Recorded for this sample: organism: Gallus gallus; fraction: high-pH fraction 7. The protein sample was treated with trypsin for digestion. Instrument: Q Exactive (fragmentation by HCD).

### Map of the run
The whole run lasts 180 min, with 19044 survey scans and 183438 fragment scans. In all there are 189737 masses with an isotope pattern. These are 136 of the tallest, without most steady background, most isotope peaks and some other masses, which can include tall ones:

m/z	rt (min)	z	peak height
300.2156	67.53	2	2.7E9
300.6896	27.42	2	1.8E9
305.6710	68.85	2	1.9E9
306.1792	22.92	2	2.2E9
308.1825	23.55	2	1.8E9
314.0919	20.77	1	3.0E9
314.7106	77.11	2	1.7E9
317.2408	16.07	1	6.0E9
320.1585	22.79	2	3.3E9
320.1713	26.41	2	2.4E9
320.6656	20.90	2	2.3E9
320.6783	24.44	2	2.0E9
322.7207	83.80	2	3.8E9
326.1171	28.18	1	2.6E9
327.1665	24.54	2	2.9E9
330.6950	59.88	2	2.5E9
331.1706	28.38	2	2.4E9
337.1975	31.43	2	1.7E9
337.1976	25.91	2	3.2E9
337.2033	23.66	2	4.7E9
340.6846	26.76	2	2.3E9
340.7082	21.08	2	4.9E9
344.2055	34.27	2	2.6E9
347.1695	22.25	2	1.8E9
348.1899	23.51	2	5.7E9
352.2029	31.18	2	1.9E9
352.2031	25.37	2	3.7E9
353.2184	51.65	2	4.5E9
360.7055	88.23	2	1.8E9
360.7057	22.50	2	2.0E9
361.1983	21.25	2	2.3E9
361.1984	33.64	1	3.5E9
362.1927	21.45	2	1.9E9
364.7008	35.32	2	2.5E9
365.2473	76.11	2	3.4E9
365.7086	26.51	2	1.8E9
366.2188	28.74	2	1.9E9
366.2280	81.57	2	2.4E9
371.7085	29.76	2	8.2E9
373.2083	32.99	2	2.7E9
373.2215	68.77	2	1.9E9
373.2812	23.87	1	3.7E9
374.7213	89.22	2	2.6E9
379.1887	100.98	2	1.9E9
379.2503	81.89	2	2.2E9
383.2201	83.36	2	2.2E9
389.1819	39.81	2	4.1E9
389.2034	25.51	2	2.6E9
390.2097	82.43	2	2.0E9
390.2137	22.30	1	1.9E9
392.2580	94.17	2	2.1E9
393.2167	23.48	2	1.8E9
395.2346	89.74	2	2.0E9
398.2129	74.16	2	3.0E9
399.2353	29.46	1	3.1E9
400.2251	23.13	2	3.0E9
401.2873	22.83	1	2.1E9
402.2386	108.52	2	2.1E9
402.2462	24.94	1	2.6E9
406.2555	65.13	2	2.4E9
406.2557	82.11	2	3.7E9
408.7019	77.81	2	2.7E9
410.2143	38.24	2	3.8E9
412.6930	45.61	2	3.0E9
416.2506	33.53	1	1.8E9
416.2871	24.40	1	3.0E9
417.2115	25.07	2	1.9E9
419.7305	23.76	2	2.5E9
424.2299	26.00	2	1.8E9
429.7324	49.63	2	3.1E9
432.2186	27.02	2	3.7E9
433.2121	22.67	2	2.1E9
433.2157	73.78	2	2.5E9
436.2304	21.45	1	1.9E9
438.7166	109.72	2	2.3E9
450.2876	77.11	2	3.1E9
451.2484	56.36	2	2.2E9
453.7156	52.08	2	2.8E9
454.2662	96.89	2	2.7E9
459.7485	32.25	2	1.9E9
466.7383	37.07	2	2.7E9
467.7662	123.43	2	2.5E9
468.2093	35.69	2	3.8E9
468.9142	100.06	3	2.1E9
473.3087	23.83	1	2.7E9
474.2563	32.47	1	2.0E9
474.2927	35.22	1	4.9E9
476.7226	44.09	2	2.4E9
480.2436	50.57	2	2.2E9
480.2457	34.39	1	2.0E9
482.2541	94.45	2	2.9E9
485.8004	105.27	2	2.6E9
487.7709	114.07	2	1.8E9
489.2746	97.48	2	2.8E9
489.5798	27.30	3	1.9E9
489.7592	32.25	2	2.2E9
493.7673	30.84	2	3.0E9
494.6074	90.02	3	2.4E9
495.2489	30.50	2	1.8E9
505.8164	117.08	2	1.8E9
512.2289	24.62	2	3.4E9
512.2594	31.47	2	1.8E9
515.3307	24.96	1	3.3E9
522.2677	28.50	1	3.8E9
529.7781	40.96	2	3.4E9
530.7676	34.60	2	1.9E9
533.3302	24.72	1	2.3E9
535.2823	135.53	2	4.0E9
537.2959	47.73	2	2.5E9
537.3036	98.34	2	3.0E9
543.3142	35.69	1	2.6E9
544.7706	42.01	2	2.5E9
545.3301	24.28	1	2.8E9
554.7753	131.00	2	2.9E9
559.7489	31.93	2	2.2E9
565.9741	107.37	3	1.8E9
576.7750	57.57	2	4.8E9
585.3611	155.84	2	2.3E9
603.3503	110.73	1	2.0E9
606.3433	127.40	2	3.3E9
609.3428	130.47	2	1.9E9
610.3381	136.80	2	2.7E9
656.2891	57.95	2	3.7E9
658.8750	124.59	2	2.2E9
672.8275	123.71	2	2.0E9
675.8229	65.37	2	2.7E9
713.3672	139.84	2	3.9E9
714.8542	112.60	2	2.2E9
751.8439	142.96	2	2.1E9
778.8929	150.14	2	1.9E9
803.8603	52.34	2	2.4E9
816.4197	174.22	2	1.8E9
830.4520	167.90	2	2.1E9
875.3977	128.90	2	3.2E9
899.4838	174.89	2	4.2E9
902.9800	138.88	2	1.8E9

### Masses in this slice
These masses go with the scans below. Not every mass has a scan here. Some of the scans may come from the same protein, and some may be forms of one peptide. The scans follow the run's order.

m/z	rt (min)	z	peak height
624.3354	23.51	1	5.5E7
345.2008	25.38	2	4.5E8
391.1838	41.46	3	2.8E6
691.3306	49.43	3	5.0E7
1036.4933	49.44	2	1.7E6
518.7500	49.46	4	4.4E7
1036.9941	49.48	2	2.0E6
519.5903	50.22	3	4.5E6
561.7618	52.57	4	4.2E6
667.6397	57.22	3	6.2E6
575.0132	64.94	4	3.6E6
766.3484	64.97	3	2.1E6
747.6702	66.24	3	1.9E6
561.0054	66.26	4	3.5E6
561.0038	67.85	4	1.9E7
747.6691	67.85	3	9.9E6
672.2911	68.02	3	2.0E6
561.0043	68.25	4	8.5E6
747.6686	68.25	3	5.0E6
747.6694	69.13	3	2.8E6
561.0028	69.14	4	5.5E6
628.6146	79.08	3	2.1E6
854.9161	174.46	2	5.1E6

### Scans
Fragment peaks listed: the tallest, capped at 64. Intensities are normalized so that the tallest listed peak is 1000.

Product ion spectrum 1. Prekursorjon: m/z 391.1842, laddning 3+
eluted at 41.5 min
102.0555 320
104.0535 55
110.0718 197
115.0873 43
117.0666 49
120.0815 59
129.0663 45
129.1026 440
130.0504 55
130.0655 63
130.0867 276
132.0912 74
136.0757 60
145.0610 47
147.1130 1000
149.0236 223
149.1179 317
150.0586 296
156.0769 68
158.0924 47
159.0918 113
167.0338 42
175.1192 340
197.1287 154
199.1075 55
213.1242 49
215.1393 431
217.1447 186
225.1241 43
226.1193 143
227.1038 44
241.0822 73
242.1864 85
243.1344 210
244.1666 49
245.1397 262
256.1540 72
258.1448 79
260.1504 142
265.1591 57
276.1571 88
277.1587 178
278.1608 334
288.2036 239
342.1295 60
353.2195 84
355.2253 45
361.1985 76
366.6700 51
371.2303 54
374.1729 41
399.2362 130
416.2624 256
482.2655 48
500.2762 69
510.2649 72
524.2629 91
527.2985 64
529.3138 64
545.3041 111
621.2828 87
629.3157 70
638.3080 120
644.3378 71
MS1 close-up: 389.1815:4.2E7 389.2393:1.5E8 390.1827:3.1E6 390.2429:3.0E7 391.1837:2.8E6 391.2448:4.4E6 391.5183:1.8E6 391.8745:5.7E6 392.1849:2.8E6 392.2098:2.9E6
Annotation: 147.11 y1, 244.17 y2, 529.31 y4, 265.16 y4 2+, 644.34 y5, 227.10 b2, 342.13 b3, 129.10 y1-H2O, 130.09 y1-NH3, 256.15 y4-H2O 2+, 199.11 a2, 102.06 E immonium, 159.09 W immonium
Proposed sequence: PEDWDERPK
P(correct): 99%
Other contenders: none
Protein: Calnexin (RCJMB04_2d15, Q5ZMF5)

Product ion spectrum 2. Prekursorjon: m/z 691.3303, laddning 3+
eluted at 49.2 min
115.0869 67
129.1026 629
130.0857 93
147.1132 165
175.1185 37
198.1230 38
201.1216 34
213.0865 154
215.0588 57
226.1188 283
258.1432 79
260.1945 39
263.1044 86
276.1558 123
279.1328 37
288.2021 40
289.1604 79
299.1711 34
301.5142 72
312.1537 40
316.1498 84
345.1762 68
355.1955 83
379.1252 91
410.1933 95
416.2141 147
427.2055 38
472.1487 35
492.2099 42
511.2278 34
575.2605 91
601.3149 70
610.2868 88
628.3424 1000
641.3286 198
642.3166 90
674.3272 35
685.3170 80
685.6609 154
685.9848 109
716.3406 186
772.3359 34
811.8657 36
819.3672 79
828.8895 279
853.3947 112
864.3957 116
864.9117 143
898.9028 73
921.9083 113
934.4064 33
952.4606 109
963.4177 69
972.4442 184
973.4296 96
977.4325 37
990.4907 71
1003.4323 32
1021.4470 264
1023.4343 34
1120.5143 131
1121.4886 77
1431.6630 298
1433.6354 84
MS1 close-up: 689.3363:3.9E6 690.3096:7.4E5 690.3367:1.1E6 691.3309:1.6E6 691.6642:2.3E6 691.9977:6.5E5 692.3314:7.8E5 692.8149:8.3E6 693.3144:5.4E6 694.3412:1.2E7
Annotation: 147.11 y1, 276.16 y2, 410.19 y6 2+, 934.41 y7, 1021.45 y8, 511.23 y8 2+, 1120.51 y9, 610.29 y10 2+, 1431.66 y12, 716.34 y12 2+, 828.89 y14 2+, 864.40 y15 2+, 921.91 y16 2+, 972.44 y17 2+, 345.18 b3, 416.21 b4, 641.33 b6, 853.39 b8, 427.21 b8 2+, 952.46 b9, 898.90 b16 2+, 129.10 y1-H2O, 130.09 y1-NH3, 258.14 y2-H2O, 1003.43 y8-H2O, 685.32 precursor-H2O 3+, 685.66 precursor-NH3 3+, 198.12 internal PQ-CO, 213.09 internal PD, 226.12 internal PQ, 312.15 internal PDV
Proposed sequence: KTDAPQPDVVSDEREEEK
P(correct): 99%
Other contenders: none
Protein: Calnexin (RCJMB04_2d15, Q5ZMF5)

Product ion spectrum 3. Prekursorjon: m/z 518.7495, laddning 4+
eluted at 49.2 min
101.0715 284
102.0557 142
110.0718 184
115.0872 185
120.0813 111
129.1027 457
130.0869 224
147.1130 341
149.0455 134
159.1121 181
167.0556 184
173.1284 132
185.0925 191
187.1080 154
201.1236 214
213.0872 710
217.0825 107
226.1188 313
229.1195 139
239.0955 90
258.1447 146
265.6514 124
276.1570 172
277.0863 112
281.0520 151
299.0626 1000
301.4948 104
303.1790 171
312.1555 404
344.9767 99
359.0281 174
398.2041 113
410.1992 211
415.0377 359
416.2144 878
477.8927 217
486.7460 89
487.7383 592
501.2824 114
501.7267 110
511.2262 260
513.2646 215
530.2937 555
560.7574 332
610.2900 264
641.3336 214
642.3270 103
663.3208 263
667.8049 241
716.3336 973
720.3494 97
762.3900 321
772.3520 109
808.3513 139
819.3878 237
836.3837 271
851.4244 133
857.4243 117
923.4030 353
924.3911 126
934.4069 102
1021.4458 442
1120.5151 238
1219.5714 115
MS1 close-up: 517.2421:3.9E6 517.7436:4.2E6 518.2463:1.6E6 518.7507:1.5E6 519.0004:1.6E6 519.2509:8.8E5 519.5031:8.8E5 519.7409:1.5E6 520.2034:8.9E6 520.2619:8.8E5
Same neutral mass as scan 2, at another charge and at about the same time. The peaks in common include that scan's y2, y6 2+, y7, y8, y8 2+, y9, y10 2+ and y12 2+.
Annotation: 147.11 y1, 276.16 y2, 819.39 y6, 410.20 y6 2+, 934.41 y7, 1021.45 y8, 511.23 y8 2+, 1120.52 y9, 560.76 y9 2+, 1219.57 y10, 610.29 y10 2+, 667.80 y11 2+, 716.33 y12 2+, 477.89 y12 3+, 416.21 b4, 513.26 b5, 641.33 b6, 129.10 y1-H2O, 130.09 y1-NH3, 258.14 y2-H2O, 398.20 b4-H2O, 312.16 b6-H2O 2+, 836.38 b8-NH3, 159.11 internal VS-CO, 185.09 internal PD-CO, 187.11 internal VS, 213.09 internal PD, 217.08 internal TD, 226.12 internal PQ, 101.07 Q immonium, 102.06 E immonium
Proposed sequence: KTDAPQPDVVSDEREEEK
P(correct): 99%
Other contenders: none
Protein: Calnexin (RCJMB04_2d15, Q5ZMF5)

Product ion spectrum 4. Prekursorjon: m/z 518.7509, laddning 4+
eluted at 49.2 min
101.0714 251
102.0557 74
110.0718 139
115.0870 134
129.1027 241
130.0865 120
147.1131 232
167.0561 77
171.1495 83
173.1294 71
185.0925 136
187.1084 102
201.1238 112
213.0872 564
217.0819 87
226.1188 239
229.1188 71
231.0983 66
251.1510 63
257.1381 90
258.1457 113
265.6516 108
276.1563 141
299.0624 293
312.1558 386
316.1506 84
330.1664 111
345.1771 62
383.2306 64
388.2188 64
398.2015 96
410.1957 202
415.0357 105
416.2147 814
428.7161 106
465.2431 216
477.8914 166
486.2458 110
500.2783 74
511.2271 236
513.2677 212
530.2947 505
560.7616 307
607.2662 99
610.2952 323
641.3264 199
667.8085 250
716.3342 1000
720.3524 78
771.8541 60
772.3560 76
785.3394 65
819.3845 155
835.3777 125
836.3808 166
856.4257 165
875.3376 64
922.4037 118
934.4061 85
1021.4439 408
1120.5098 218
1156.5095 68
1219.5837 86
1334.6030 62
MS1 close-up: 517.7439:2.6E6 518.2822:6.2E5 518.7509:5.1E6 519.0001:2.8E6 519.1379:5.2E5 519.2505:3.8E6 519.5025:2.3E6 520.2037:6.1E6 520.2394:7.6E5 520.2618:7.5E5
Same neutral mass as scan 2, in a different charge state and at about the same time. The peaks in common include scan 2's y2, y6 2+, y7, y8, y8 2+, y9, y10 2+ and y12 2+.
Annotation: 147.11 y1, 276.16 y2, 819.38 y6, 410.20 y6 2+, 934.41 y7, 1021.44 y8, 511.23 y8 2+, 1120.51 y9, 560.76 y9 2+, 1219.58 y10, 610.30 y10 2+, 1334.60 y11, 667.81 y11 2+, 716.33 y12 2+, 477.89 y12 3+, 345.18 b3, 416.21 b4, 513.27 b5, 257.14 b5 2+, 641.33 b6, 129.10 y1-H2O, 130.09 y1-NH3, 258.15 y2-H2O, 771.85 y13-NH3 2+, 398.20 b4-H2O, 836.38 b8-NH3, 388.22 a4, 185.09 internal PD-CO, 187.11 internal VS, 213.09 internal PD, 217.08 internal TD, 226.12 internal PQ, 312.16 internal PDV, 101.07 Q immonium, 102.06 E immonium, 772.36 y13-NH3 2+ 13C
Proposed sequence: KTDAPQPDVVSDEREEEK
P(correct): 99%
Other contenders: none
Protein: Calnexin (RCJMB04_2d15, Q5ZMF5)

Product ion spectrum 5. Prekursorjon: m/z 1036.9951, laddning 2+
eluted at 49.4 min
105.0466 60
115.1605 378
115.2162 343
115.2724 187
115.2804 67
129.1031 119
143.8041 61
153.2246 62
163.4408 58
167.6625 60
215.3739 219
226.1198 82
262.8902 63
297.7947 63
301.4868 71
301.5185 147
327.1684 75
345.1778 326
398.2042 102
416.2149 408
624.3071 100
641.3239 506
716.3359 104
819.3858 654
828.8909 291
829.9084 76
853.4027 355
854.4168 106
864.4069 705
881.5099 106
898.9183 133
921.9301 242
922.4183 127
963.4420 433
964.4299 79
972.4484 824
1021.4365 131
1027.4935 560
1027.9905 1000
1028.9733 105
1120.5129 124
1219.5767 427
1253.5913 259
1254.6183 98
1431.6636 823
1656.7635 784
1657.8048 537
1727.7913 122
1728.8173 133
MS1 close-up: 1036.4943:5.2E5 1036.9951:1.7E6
Annotation: 819.39 y6, 1021.44 y8, 1120.51 y9, 1219.58 y10, 1431.66 y12, 716.34 y12 2+, 1656.76 y14, 828.89 y14 2+, 1727.79 y15, 864.41 y15 2+, 921.93 y16 2+, 972.45 y17 2+, 345.18 b3, 416.21 b4, 641.32 b6, 853.40 b8, 1253.59 b12, 898.92 b16 2+, 963.44 b17 2+, 129.10 y1-H2O, 327.17 b3-H2O, 398.20 b4-H2O, 624.31 b6-NH3, 1027.49 precursor-H2O 2+, 1027.99 precursor-NH3 2+, 226.12 internal PQ
Proposed sequence: KTDAPQPDVVSDEREEEK picked at isotope +1
P(correct): 99%
Other contenders: none
Protein: Calnexin (RCJMB04_2d15, Q5ZMF5)

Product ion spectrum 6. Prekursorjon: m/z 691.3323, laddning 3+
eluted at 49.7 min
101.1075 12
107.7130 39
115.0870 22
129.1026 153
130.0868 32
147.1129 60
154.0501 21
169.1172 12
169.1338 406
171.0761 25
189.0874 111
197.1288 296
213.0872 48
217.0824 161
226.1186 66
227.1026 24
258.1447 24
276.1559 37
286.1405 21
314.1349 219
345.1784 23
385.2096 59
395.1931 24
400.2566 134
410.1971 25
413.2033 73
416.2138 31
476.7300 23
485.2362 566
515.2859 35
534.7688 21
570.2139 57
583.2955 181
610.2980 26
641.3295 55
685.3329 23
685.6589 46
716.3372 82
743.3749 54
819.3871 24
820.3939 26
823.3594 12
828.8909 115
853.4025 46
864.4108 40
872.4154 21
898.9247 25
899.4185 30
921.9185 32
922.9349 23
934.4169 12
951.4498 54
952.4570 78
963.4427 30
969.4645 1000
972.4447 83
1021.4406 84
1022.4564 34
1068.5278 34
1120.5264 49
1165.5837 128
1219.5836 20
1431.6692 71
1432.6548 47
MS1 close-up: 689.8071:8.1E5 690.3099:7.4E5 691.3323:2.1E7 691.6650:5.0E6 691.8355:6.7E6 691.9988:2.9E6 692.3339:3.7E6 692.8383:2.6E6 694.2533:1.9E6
Same neutral mass as scan 4, in a different charge state. The peaks in common include scan 4's y6, y6 2+, y7, y8, y9, y10, y10 2+ and y12 2+.
Annotation: 147.11 y1, 276.16 y2, 819.39 y6, 410.20 y6 2+, 934.42 y7, 1021.44 y8, 1120.53 y9, 1219.58 y10, 610.30 y10 2+, 1431.67 y12, 716.34 y12 2+, 828.89 y14 2+, 864.41 y15 2+, 921.92 y16 2+, 972.44 y17 2+, 345.18 b3, 416.21 b4, 641.33 b6, 853.40 b8, 898.92 b16 2+, 963.44 b17 2+, 129.10 y1-H2O, 130.09 y1-NH3, 258.14 y2-H2O, 101.11 a1, 685.33 precursor-H2O 3+, 685.66 precursor-NH3 3+, 899.42 b16 2+ 13C
Proposed sequence: KTDAPQPDVVSDEREEEK
P(correct): 99%
Other contenders: none
Protein: Calnexin (RCJMB04_2d15, Q5ZMF5)
Likely co-fragmented peptide: SEPVPENNDGPVK [z=2] - 217.08 b2, 314.13 b3, 400.26 y4, 413.20 b4, 515.29 y5, 743.37 y7, 872.42 y8, 969.46 y9, 1165.58 y11

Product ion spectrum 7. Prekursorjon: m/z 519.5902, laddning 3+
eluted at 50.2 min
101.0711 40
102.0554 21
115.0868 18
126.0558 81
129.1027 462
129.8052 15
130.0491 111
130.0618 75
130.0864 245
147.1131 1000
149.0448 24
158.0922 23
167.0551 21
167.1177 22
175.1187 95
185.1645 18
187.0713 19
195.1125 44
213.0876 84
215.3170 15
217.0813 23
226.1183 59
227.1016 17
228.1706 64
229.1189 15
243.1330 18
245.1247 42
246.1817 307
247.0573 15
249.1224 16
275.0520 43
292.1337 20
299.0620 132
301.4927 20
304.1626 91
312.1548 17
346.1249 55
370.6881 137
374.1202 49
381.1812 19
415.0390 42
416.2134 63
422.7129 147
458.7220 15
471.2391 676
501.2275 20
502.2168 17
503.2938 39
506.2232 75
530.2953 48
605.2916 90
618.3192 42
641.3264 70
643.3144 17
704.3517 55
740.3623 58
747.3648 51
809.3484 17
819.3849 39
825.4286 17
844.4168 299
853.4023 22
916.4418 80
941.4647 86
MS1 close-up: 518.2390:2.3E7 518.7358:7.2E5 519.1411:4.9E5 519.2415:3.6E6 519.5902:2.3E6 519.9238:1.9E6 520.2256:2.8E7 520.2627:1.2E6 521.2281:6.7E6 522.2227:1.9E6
Annotation: no assignments
Proposed sequence: unassigned

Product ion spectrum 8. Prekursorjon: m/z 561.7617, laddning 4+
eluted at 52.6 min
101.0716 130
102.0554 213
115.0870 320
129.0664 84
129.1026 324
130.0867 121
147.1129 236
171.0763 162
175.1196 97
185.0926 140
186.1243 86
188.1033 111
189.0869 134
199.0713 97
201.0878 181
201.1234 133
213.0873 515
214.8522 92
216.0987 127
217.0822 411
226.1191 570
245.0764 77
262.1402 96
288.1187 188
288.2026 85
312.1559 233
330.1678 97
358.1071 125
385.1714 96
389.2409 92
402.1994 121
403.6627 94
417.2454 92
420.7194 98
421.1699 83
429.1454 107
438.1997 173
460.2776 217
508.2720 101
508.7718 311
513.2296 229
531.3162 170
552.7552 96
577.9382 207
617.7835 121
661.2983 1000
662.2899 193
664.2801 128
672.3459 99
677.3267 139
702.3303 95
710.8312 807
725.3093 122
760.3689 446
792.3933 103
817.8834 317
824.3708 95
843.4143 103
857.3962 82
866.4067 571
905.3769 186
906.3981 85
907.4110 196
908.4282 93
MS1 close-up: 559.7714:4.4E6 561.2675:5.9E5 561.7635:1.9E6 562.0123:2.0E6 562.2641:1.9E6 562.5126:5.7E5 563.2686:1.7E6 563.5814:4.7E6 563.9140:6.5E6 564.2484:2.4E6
Annotation: 147.11 y1, 262.14 y2, 617.78 y9 2+, 661.30 y10 2+, 710.83 y11 2+, 760.37 y12 2+, 817.88 y13 2+, 866.41 y14 2+, 577.94 y14 3+, 217.08 b2, 288.12 b3, 385.17 b4, 513.23 b5, 725.31 b7, 824.37 b8, 129.10 y1-H2O, 130.09 y1-NH3, 857.40 y14-H2O 2+, 199.07 b2-H2O, 189.09 a2, 185.09 internal PD-CO, 213.09 internal PD, 226.12 internal PQ, 245.08 internal DE, 312.16 internal PDV, 438.20 internal PQPD, 101.07 Q immonium, 102.06 E immonium
Proposed sequence: TDAPQPDVVSDEREEEK[+57.0215]DK
P(correct): 50%
Other contenders: TDAPQPDVVSDE[+57.0215]REEEKDK, 5%; TDAPQPDVVSDERE[+57.0215]EEKDK, 5%; TDAPQPDVVSDEREE[+57.0215]EKDK, 5%
Localization is not certain.
Protein: Calnexin (RCJMB04_2d15, Q5ZMF5), if the peptide is right

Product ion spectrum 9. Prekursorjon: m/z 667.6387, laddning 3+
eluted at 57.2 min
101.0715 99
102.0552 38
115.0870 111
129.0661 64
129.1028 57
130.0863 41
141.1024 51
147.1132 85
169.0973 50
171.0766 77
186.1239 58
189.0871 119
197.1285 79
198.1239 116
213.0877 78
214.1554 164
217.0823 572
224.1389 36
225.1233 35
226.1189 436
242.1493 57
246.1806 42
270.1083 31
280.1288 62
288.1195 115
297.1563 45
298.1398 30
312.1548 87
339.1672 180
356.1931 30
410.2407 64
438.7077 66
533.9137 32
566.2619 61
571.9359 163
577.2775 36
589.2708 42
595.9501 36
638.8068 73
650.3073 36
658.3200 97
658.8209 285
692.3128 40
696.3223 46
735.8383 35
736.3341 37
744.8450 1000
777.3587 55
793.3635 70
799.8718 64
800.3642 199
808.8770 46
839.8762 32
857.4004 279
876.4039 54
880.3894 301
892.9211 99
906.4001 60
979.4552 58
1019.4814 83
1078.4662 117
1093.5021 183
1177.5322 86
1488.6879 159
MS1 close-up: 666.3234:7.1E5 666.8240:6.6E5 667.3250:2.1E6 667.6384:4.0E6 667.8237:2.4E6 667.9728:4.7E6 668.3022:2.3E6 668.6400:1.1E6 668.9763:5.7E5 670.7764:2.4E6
Annotation: 147.11 y1, 876.40 y6, 438.71 y6 2+, 1078.47 y8, 1177.53 y9, 589.27 y9 2+, 638.81 y10 2+, 696.32 y11 2+, 1488.69 y12, 744.85 y12 2+, 808.88 y13 2+, 857.40 y14 2+, 571.94 y14 3+, 892.92 y15 2+, 217.08 b2, 288.12 b3, 129.10 y1-H2O, 130.09 y1-NH3, 735.84 y12-H2O 2+, 736.33 y12-NH3 2+, 799.87 y13-H2O 2+, 800.36 y13-NH3 2+, 270.11 b3-H2O, 189.09 a2, 141.10 internal AP-CO, 169.10 internal AP, 198.12 internal PQ-CO, 213.09 internal PD, 226.12 internal PQ, 297.16 internal APQ, 312.15 internal PDV, 101.07 Q immonium, 102.06 E immonium
Proposed sequence: TDAPQPDVVSDE[+57.0215]REEEK
P(correct): 20%
Other contenders: TDAPQPDVVSDERE[+57.0215]EEK, 20%; TDAPQPDVVSDEREE[+57.0215]EK, 20%; TDAPQPDVVSDEREEE[+57.0215]K, 15%
Localization is not certain.
Protein: Calnexin (RCJMB04_2d15, Q5ZMF5), if the peptide is right

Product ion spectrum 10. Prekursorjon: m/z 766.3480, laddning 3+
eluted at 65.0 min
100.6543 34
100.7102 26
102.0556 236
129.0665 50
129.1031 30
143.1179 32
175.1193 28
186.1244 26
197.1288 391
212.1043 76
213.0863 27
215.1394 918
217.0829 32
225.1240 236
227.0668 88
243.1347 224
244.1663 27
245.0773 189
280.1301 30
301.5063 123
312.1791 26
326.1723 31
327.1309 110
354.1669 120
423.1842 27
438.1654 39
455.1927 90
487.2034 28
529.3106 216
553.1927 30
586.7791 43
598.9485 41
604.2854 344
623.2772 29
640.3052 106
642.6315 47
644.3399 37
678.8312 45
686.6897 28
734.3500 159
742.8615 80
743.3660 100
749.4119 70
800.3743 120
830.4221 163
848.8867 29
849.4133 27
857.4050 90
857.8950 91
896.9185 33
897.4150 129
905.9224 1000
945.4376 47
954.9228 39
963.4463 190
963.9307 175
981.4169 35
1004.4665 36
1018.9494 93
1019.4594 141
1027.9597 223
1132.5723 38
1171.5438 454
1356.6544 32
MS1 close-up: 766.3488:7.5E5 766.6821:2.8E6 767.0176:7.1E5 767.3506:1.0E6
Relative to scan 1, this peptide measures about 1125.49 Da heavier. The peaks in common include that scan's y2, y4 and y5.
Annotation: 244.17 y2, 529.31 y4, 644.34 y5, 830.42 y6, 945.44 y7, 1171.54 y9, 1356.65 y10, 678.83 y10 2+, 742.86 y11 2+, 800.37 y12 2+, 857.41 y13 2+, 905.92 y14 2+, 963.45 y15 2+, 642.63 y15 3+, 1027.96 y16 2+, 243.13 b2, 487.20 b4, 129.10 y1-H2O, 734.35 y11-NH3 2+, 848.89 y13-NH3 2+, 896.92 y14-H2O 2+, 897.42 y14-NH3 2+, 954.92 y15-NH3 2+, 1018.95 y16-H2O 2+, 1019.46 y16-NH3 2+, 225.12 b2-H2O, 354.17 b3-H2O, 102.06 a1, 215.14 a2, 212.10 internal PN, 213.09 internal DP, 217.08 internal ED-CO, 227.07 internal ED-H2O, 245.08 internal ED, 327.13 internal DPN, 455.19 internal PNDQ, 640.31 internal PNDQK[+57.0215], 743.37 y11 2+ 13C
Proposed sequence: EIEDPNDQK[+57.0215]PEDWDERPK
P(correct): 90%
Other contenders: none
Protein: Calnexin (RCJMB04_2d15, Q5ZMF5)

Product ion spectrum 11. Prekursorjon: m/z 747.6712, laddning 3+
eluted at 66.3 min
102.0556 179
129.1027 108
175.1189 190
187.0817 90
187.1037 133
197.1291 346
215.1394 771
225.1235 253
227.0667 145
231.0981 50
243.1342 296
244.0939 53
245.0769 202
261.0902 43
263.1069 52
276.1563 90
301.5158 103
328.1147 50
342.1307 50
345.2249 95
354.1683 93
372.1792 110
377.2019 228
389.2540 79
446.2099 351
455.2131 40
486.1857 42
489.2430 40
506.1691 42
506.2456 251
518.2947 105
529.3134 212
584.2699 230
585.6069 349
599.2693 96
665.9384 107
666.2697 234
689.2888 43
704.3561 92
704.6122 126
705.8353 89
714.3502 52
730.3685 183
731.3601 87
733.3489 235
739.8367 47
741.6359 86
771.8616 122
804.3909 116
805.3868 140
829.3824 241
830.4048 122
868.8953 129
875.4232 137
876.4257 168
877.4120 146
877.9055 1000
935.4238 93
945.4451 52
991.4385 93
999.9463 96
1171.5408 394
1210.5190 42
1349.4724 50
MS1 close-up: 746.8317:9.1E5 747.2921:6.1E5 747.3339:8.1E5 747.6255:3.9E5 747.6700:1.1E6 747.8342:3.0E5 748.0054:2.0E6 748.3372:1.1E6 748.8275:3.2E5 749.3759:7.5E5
Against scan 10, this peptide measures about 56.03 Da lighter. The peaks in common include scan 10's b2, y4, y6, y7 and y9. Moved by the same mass, divided by the ion's charge: that scan's y13 2+ to 829.38, y14 2+ to 877.91, y15 2+ to 935.42, y16 2+ to 999.95.
Annotation: 529.31 y4, 830.40 y6, 945.45 y7, 1171.54 y9, 714.35 y11 2+, 771.86 y12 2+, 829.38 y13 2+, 877.91 y14 2+, 935.42 y15 2+, 999.95 y16 2+, 243.13 b2, 372.18 b3, 584.27 b10 2+, 129.10 y1-H2O, 705.84 y11-NH3 2+, 868.90 y14-H2O 2+, 991.44 y16-NH3 2+, 225.12 b2-H2O, 354.17 b3-H2O, 102.06 a1, 215.14 a2, 227.07 internal ED-H2O, 244.09 internal DQ, 245.08 internal ED, 328.11 internal DPN[+0.9840], 342.13 internal EDP, 455.21 internal IEDP
Proposed sequence: EIEDPN[+0.9840]DQKPEDWDERPK
P(correct): 98%
Other contenders: none
Protein: Calnexin (RCJMB04_2d15, Q5ZMF5)

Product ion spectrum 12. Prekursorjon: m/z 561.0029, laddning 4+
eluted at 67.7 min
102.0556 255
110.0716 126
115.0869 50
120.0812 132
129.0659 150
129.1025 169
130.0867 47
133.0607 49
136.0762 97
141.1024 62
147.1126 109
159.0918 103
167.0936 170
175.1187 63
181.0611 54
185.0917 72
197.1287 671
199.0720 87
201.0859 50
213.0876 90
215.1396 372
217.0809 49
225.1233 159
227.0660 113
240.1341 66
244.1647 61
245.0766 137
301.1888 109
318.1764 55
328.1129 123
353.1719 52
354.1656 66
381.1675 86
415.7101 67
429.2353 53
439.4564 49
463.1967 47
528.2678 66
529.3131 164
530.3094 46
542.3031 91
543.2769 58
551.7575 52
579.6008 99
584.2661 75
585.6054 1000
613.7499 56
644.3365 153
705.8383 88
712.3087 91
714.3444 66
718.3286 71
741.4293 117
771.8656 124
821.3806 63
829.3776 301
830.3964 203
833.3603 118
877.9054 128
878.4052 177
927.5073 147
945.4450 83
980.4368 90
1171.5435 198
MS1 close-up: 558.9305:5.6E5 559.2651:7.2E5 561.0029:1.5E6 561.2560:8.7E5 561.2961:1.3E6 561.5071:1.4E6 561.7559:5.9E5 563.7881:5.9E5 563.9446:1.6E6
The same neutral mass as scan 11, in a different charge state. The peaks in common include scan 11's y4, y7, y9, y11 2+, y12 2+, y13 2+ and y14 2+.
Annotation: 147.11 y1, 244.16 y2, 529.31 y4, 644.34 y5, 415.71 y6 2+, 945.45 y7, 1171.54 y9, 714.34 y11 2+, 771.87 y12 2+, 829.38 y13 2+, 877.91 y14 2+, 585.61 y14 3+, 584.27 b5, 129.10 y1-H2O, 130.09 y1-NH3, 705.84 y11-NH3 2+, 225.12 b2-H2O, 354.17 b3-H2O, 102.06 a1, 215.14 a2, 185.09 internal DP-CO, 213.09 internal DP, 217.08 internal ED-CO, 227.07 internal ED-H2O, 245.08 internal ED, 328.11 internal DPN[+0.9840], 159.09 W immonium, 878.41 y14 2+ 13C
Proposed sequence: EIEDPN[+0.9840]DQKPEDWDERPK
P(correct): 98%
Other contenders: none
Protein: Calnexin (RCJMB04_2d15, Q5ZMF5)

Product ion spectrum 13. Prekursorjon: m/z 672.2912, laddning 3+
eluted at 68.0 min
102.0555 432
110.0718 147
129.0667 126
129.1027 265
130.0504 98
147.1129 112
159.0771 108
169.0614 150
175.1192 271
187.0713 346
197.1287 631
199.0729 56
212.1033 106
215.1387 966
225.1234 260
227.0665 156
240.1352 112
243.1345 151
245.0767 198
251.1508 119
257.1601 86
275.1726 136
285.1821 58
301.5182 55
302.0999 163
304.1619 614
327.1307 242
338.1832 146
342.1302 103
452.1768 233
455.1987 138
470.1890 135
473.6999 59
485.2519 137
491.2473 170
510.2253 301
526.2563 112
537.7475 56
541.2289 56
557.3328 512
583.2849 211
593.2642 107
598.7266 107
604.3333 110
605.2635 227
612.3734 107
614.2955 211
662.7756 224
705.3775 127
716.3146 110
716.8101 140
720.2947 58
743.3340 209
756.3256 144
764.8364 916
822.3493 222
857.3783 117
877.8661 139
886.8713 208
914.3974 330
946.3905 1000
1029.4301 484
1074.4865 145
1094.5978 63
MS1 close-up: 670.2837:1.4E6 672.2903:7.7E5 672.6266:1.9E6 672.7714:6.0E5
Compared with scan 10, the neutral mass is about 282.17 Da lighter. Shared peaks include scan 10's b2. Shifted by that mass, divided by the ion's charge: that scan's y10 to 1074.49 (y8 here), y10 2+ to 537.75 (y8 2+ here), y13 2+ to 716.31 (y11 2+ here), y14 2+ to 764.84 (y12 2+ here), y15 2+ to 822.35 (y13 2+ here).
Annotation: 175.12 y1, 304.16 y2, 605.26 y4, 720.29 y5, 946.39 y7, 473.70 y7 2+, 1074.49 y8, 537.75 y8 2+, 716.31 y11 2+, 764.84 y12 2+, 822.35 y13 2+, 886.87 y14 2+, 243.13 b2, 593.26 y9-NH3 2+, 756.33 y12-NH3 2+, 877.87 y14-H2O 2+, 225.12 b2-H2O, 102.06 a1, 215.14 a2, 212.10 internal PN, 227.07 internal ED-H2O, 245.08 internal ED, 257.16 internal QK, 327.13 internal DPN, 342.13 internal EDP, 583.28 internal PNDQK, 716.81 y11 2+ 13C
Proposed sequence: EIEDPNDQKPEDWDER
P(correct): 99%
Other contenders: none
Protein: Calnexin (RCJMB04_2d15, Q5ZMF5)

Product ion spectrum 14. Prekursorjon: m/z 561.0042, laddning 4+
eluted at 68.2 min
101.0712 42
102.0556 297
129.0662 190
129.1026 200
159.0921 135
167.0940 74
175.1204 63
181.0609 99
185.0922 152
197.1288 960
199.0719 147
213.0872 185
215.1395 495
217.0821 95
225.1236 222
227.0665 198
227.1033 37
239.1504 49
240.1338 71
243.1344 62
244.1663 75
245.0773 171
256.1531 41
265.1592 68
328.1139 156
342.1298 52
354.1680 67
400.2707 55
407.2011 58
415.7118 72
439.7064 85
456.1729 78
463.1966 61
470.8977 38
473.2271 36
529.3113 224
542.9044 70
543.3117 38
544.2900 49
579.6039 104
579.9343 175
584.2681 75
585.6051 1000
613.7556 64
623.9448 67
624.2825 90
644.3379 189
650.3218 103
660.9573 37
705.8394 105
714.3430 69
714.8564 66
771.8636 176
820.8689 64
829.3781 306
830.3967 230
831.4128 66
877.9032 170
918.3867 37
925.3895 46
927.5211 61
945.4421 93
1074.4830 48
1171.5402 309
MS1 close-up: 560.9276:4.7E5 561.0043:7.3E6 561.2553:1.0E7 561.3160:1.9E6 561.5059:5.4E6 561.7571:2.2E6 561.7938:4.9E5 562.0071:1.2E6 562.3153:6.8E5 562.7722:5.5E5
Same neutral mass as scan 11, in a different charge state, but 2 min later. Shared peaks include that scan's b2, b10 2+, y4, y7, y9, y12 2+, y13 2+ and y14 2+.
Annotation: 244.17 y2, 400.27 y3, 529.31 y4, 265.16 y4 2+, 644.34 y5, 415.71 y6 2+, 945.44 y7, 473.23 y7 2+, 1074.48 y8, 1171.54 y9, 650.32 y10 2+, 771.86 y12 2+, 829.38 y13 2+, 877.90 y14 2+, 585.61 y14 3+, 623.94 y15 3+, 243.13 b2, 584.27 b10 2+, 129.10 y1-H2O, 256.15 y4-H2O 2+, 407.20 y6-NH3 2+, 705.84 y11-NH3 2+, 820.87 y13-NH3 2+, 225.12 b2-H2O, 354.17 b3-H2O, 102.06 a1, 215.14 a2, 185.09 internal DP-CO, 213.09 internal DP, 217.08 internal ED-CO, 227.07 internal ED-H2O, 227.10 internal PE, 245.08 internal ED, 328.11 internal DPN[+0.9840], 342.13 internal EDP, 456.17 internal PN[+0.9840]DQ, 101.07 Q immonium, 159.09 W immonium, 624.28 y15 3+ 13C
Proposed sequence: EIEDPN[+0.9840]DQKPEDWDERPK
P(correct): 98%
Other contenders: none
Protein: Calnexin (RCJMB04_2d15, Q5ZMF5)

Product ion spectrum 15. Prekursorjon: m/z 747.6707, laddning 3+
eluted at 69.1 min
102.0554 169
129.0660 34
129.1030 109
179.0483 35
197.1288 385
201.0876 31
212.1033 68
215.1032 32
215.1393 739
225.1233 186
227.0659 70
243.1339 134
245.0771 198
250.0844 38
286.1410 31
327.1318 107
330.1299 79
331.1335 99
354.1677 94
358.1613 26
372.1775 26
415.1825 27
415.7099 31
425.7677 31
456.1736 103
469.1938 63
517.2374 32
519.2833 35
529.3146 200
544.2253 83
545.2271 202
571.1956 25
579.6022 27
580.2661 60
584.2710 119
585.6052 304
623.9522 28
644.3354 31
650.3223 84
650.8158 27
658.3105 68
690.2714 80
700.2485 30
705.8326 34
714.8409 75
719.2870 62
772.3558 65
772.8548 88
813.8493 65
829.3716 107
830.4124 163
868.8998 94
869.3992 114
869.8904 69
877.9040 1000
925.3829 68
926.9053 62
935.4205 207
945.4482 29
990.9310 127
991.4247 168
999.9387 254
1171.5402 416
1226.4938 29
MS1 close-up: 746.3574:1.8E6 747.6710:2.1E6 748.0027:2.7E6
The same precursor as scan 11, but 3 min later. A modification may sit on another residue here, which would move the fragments between the two sites. The peaks in common include that scan's y4, y6, y7, y9, y13 2+, y14 2+, y15 2+ and y16 2+.
Annotation: 529.31 y4, 644.34 y5, 830.41 y6, 415.71 y6 2+, 945.45 y7, 1171.54 y9, 650.32 y10 2+, 714.84 y11 2+, 772.36 y12 2+, 829.37 y13 2+, 877.90 y14 2+, 935.42 y15 2+, 999.94 y16 2+, 243.13 b2, 372.18 b3, 584.27 b10 2+, 129.10 y1-H2O, 705.83 y11-H2O 2+, 868.90 y14-H2O 2+, 869.40 y14-NH3 2+, 926.91 y15-NH3 2+, 990.93 y16-H2O 2+, 991.42 y16-NH3 2+, 225.12 b2-H2O, 354.17 b3-H2O, 469.19 b4-H2O, 102.06 a1, 215.14 a2, 212.10 internal PN, 227.07 internal ED-H2O, 245.08 internal ED, 327.13 internal DPN, 358.16 internal IED, 456.17 internal EDPN, 772.85 y12 2+ 13C
Proposed sequence: EIEDPNDQ[+0.9840]KPEDWDERPK
P(correct): 98%
Other contenders: none
Protein: Calnexin (RCJMB04_2d15, Q5ZMF5)

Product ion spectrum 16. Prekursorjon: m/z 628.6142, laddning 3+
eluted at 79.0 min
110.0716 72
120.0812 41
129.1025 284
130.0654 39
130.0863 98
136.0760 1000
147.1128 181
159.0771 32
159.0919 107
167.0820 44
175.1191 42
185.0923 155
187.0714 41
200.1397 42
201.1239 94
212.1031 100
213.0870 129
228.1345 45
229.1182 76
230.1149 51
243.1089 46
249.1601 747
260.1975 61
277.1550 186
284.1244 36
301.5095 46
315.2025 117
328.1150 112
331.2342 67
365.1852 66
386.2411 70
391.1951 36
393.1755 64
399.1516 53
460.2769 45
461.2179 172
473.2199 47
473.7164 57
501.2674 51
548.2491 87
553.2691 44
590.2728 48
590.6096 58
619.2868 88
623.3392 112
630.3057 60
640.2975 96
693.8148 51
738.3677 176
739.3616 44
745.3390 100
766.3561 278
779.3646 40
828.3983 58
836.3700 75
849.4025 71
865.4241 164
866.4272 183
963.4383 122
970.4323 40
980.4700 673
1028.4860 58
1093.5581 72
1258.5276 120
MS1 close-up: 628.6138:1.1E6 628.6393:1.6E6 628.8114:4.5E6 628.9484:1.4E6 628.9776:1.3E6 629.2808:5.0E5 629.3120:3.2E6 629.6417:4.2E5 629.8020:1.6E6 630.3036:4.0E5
Annotation: 147.11 y1, 315.20 y3, 386.24 y4, 501.27 y5, 630.31 y6, 745.34 y7, 1258.53 y11, 693.81 y12 2+, 836.37 y15 2+, 590.27 y16 3+, 213.09 b2, 328.12 b3, 399.15 b4, 129.10 y1-H2O, 130.09 y1-NH3, 200.14 y2-H2O, 201.12 y2-NH3, 185.09 a2, 284.12 internal PDA, 159.09 W immonium, 590.61 y16 3+ 13C
Proposed sequence: DPDAVKPDDWDEDAPAK
P(correct): 99%
Other contenders: none
Protein: Calnexin (RCJMB04_2d15, Q5ZMF5)

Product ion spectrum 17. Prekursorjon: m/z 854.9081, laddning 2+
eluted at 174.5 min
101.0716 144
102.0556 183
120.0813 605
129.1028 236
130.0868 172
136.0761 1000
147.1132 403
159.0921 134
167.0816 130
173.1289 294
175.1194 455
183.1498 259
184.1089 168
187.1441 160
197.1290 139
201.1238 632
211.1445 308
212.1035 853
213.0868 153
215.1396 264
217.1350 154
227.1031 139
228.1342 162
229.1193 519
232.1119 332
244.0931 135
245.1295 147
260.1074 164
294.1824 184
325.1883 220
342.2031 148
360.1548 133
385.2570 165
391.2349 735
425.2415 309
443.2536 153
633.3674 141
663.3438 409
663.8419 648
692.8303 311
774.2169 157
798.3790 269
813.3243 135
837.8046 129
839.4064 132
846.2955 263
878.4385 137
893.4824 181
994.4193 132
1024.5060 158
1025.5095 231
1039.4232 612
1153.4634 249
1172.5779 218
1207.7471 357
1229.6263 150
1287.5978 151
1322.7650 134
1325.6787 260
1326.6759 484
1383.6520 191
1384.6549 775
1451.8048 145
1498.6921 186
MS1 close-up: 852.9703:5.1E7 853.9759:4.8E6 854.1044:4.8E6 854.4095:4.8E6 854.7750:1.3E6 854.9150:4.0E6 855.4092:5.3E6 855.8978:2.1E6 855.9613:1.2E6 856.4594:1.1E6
Annotation: no assignments
Proposed sequence: no peptide assigned

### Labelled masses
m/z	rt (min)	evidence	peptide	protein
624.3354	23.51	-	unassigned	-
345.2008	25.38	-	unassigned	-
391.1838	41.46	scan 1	PEDWDERPK	Calnexin (Q5ZMF5)
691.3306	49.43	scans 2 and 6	KTDAPQPDVVSDEREEEK	Calnexin (Q5ZMF5)
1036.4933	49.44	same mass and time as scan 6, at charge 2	KTDAPQPDVVSDEREEEK	Calnexin (Q5ZMF5)
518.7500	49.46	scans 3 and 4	KTDAPQPDVVSDEREEEK	Calnexin (Q5ZMF5)
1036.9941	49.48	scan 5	KTDAPQPDVVSDEREEEK picked at isotope +1	Calnexin (Q5ZMF5)
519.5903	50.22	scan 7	unassigned	-
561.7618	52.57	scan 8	TDAPQPDVVSDEREEEK[+57.0215]DK (only a guess)	Calnexin (Q5ZMF5), if the peptide is right
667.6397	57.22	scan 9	TDAPQPDVVSDE[+57.0215]REEEK (only a guess)	Calnexin (Q5ZMF5), if the peptide is right
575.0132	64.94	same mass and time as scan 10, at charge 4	EIEDPNDQK[+57.0215]PEDWDERPK	Calnexin (Q5ZMF5)
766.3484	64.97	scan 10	EIEDPNDQK[+57.0215]PEDWDERPK	Calnexin (Q5ZMF5)
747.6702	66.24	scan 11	EIEDPN[+0.9840]DQKPEDWDERPK	Calnexin (Q5ZMF5)
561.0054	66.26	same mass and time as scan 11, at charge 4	EIEDPN[+0.9840]DQKPEDWDERPK	Calnexin (Q5ZMF5)
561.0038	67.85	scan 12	EIEDPN[+0.9840]DQKPEDWDERPK	Calnexin (Q5ZMF5)
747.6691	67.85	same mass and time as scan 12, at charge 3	EIEDPN[+0.9840]DQKPEDWDERPK	Calnexin (Q5ZMF5)
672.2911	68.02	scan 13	EIEDPNDQKPEDWDER	Calnexin (Q5ZMF5)
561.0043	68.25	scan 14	EIEDPN[+0.9840]DQKPEDWDERPK	Calnexin (Q5ZMF5)
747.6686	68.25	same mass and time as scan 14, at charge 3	EIEDPN[+0.9840]DQKPEDWDERPK	Calnexin (Q5ZMF5)
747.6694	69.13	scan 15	EIEDPNDQ[+0.9840]KPEDWDERPK	Calnexin (Q5ZMF5)
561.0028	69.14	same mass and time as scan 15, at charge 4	EIEDPNDQ[+0.9840]KPEDWDERPK	Calnexin (Q5ZMF5)
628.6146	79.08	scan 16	DPDAVKPDDWDEDAPAK	Calnexin (Q5ZMF5)
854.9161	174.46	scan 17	unassigned	-

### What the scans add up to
- Scans 1, 2, 3, 4, 5, 6, 10, 11, 12, 13, 14, 15 and 16: 5 peptides of Calnexin (RCJMB04_2d15, Q5ZMF5). These scans cover residues 276-293, 296-312 and 517-534 of its 599 residues. Scans 8 and 9 may belong here too.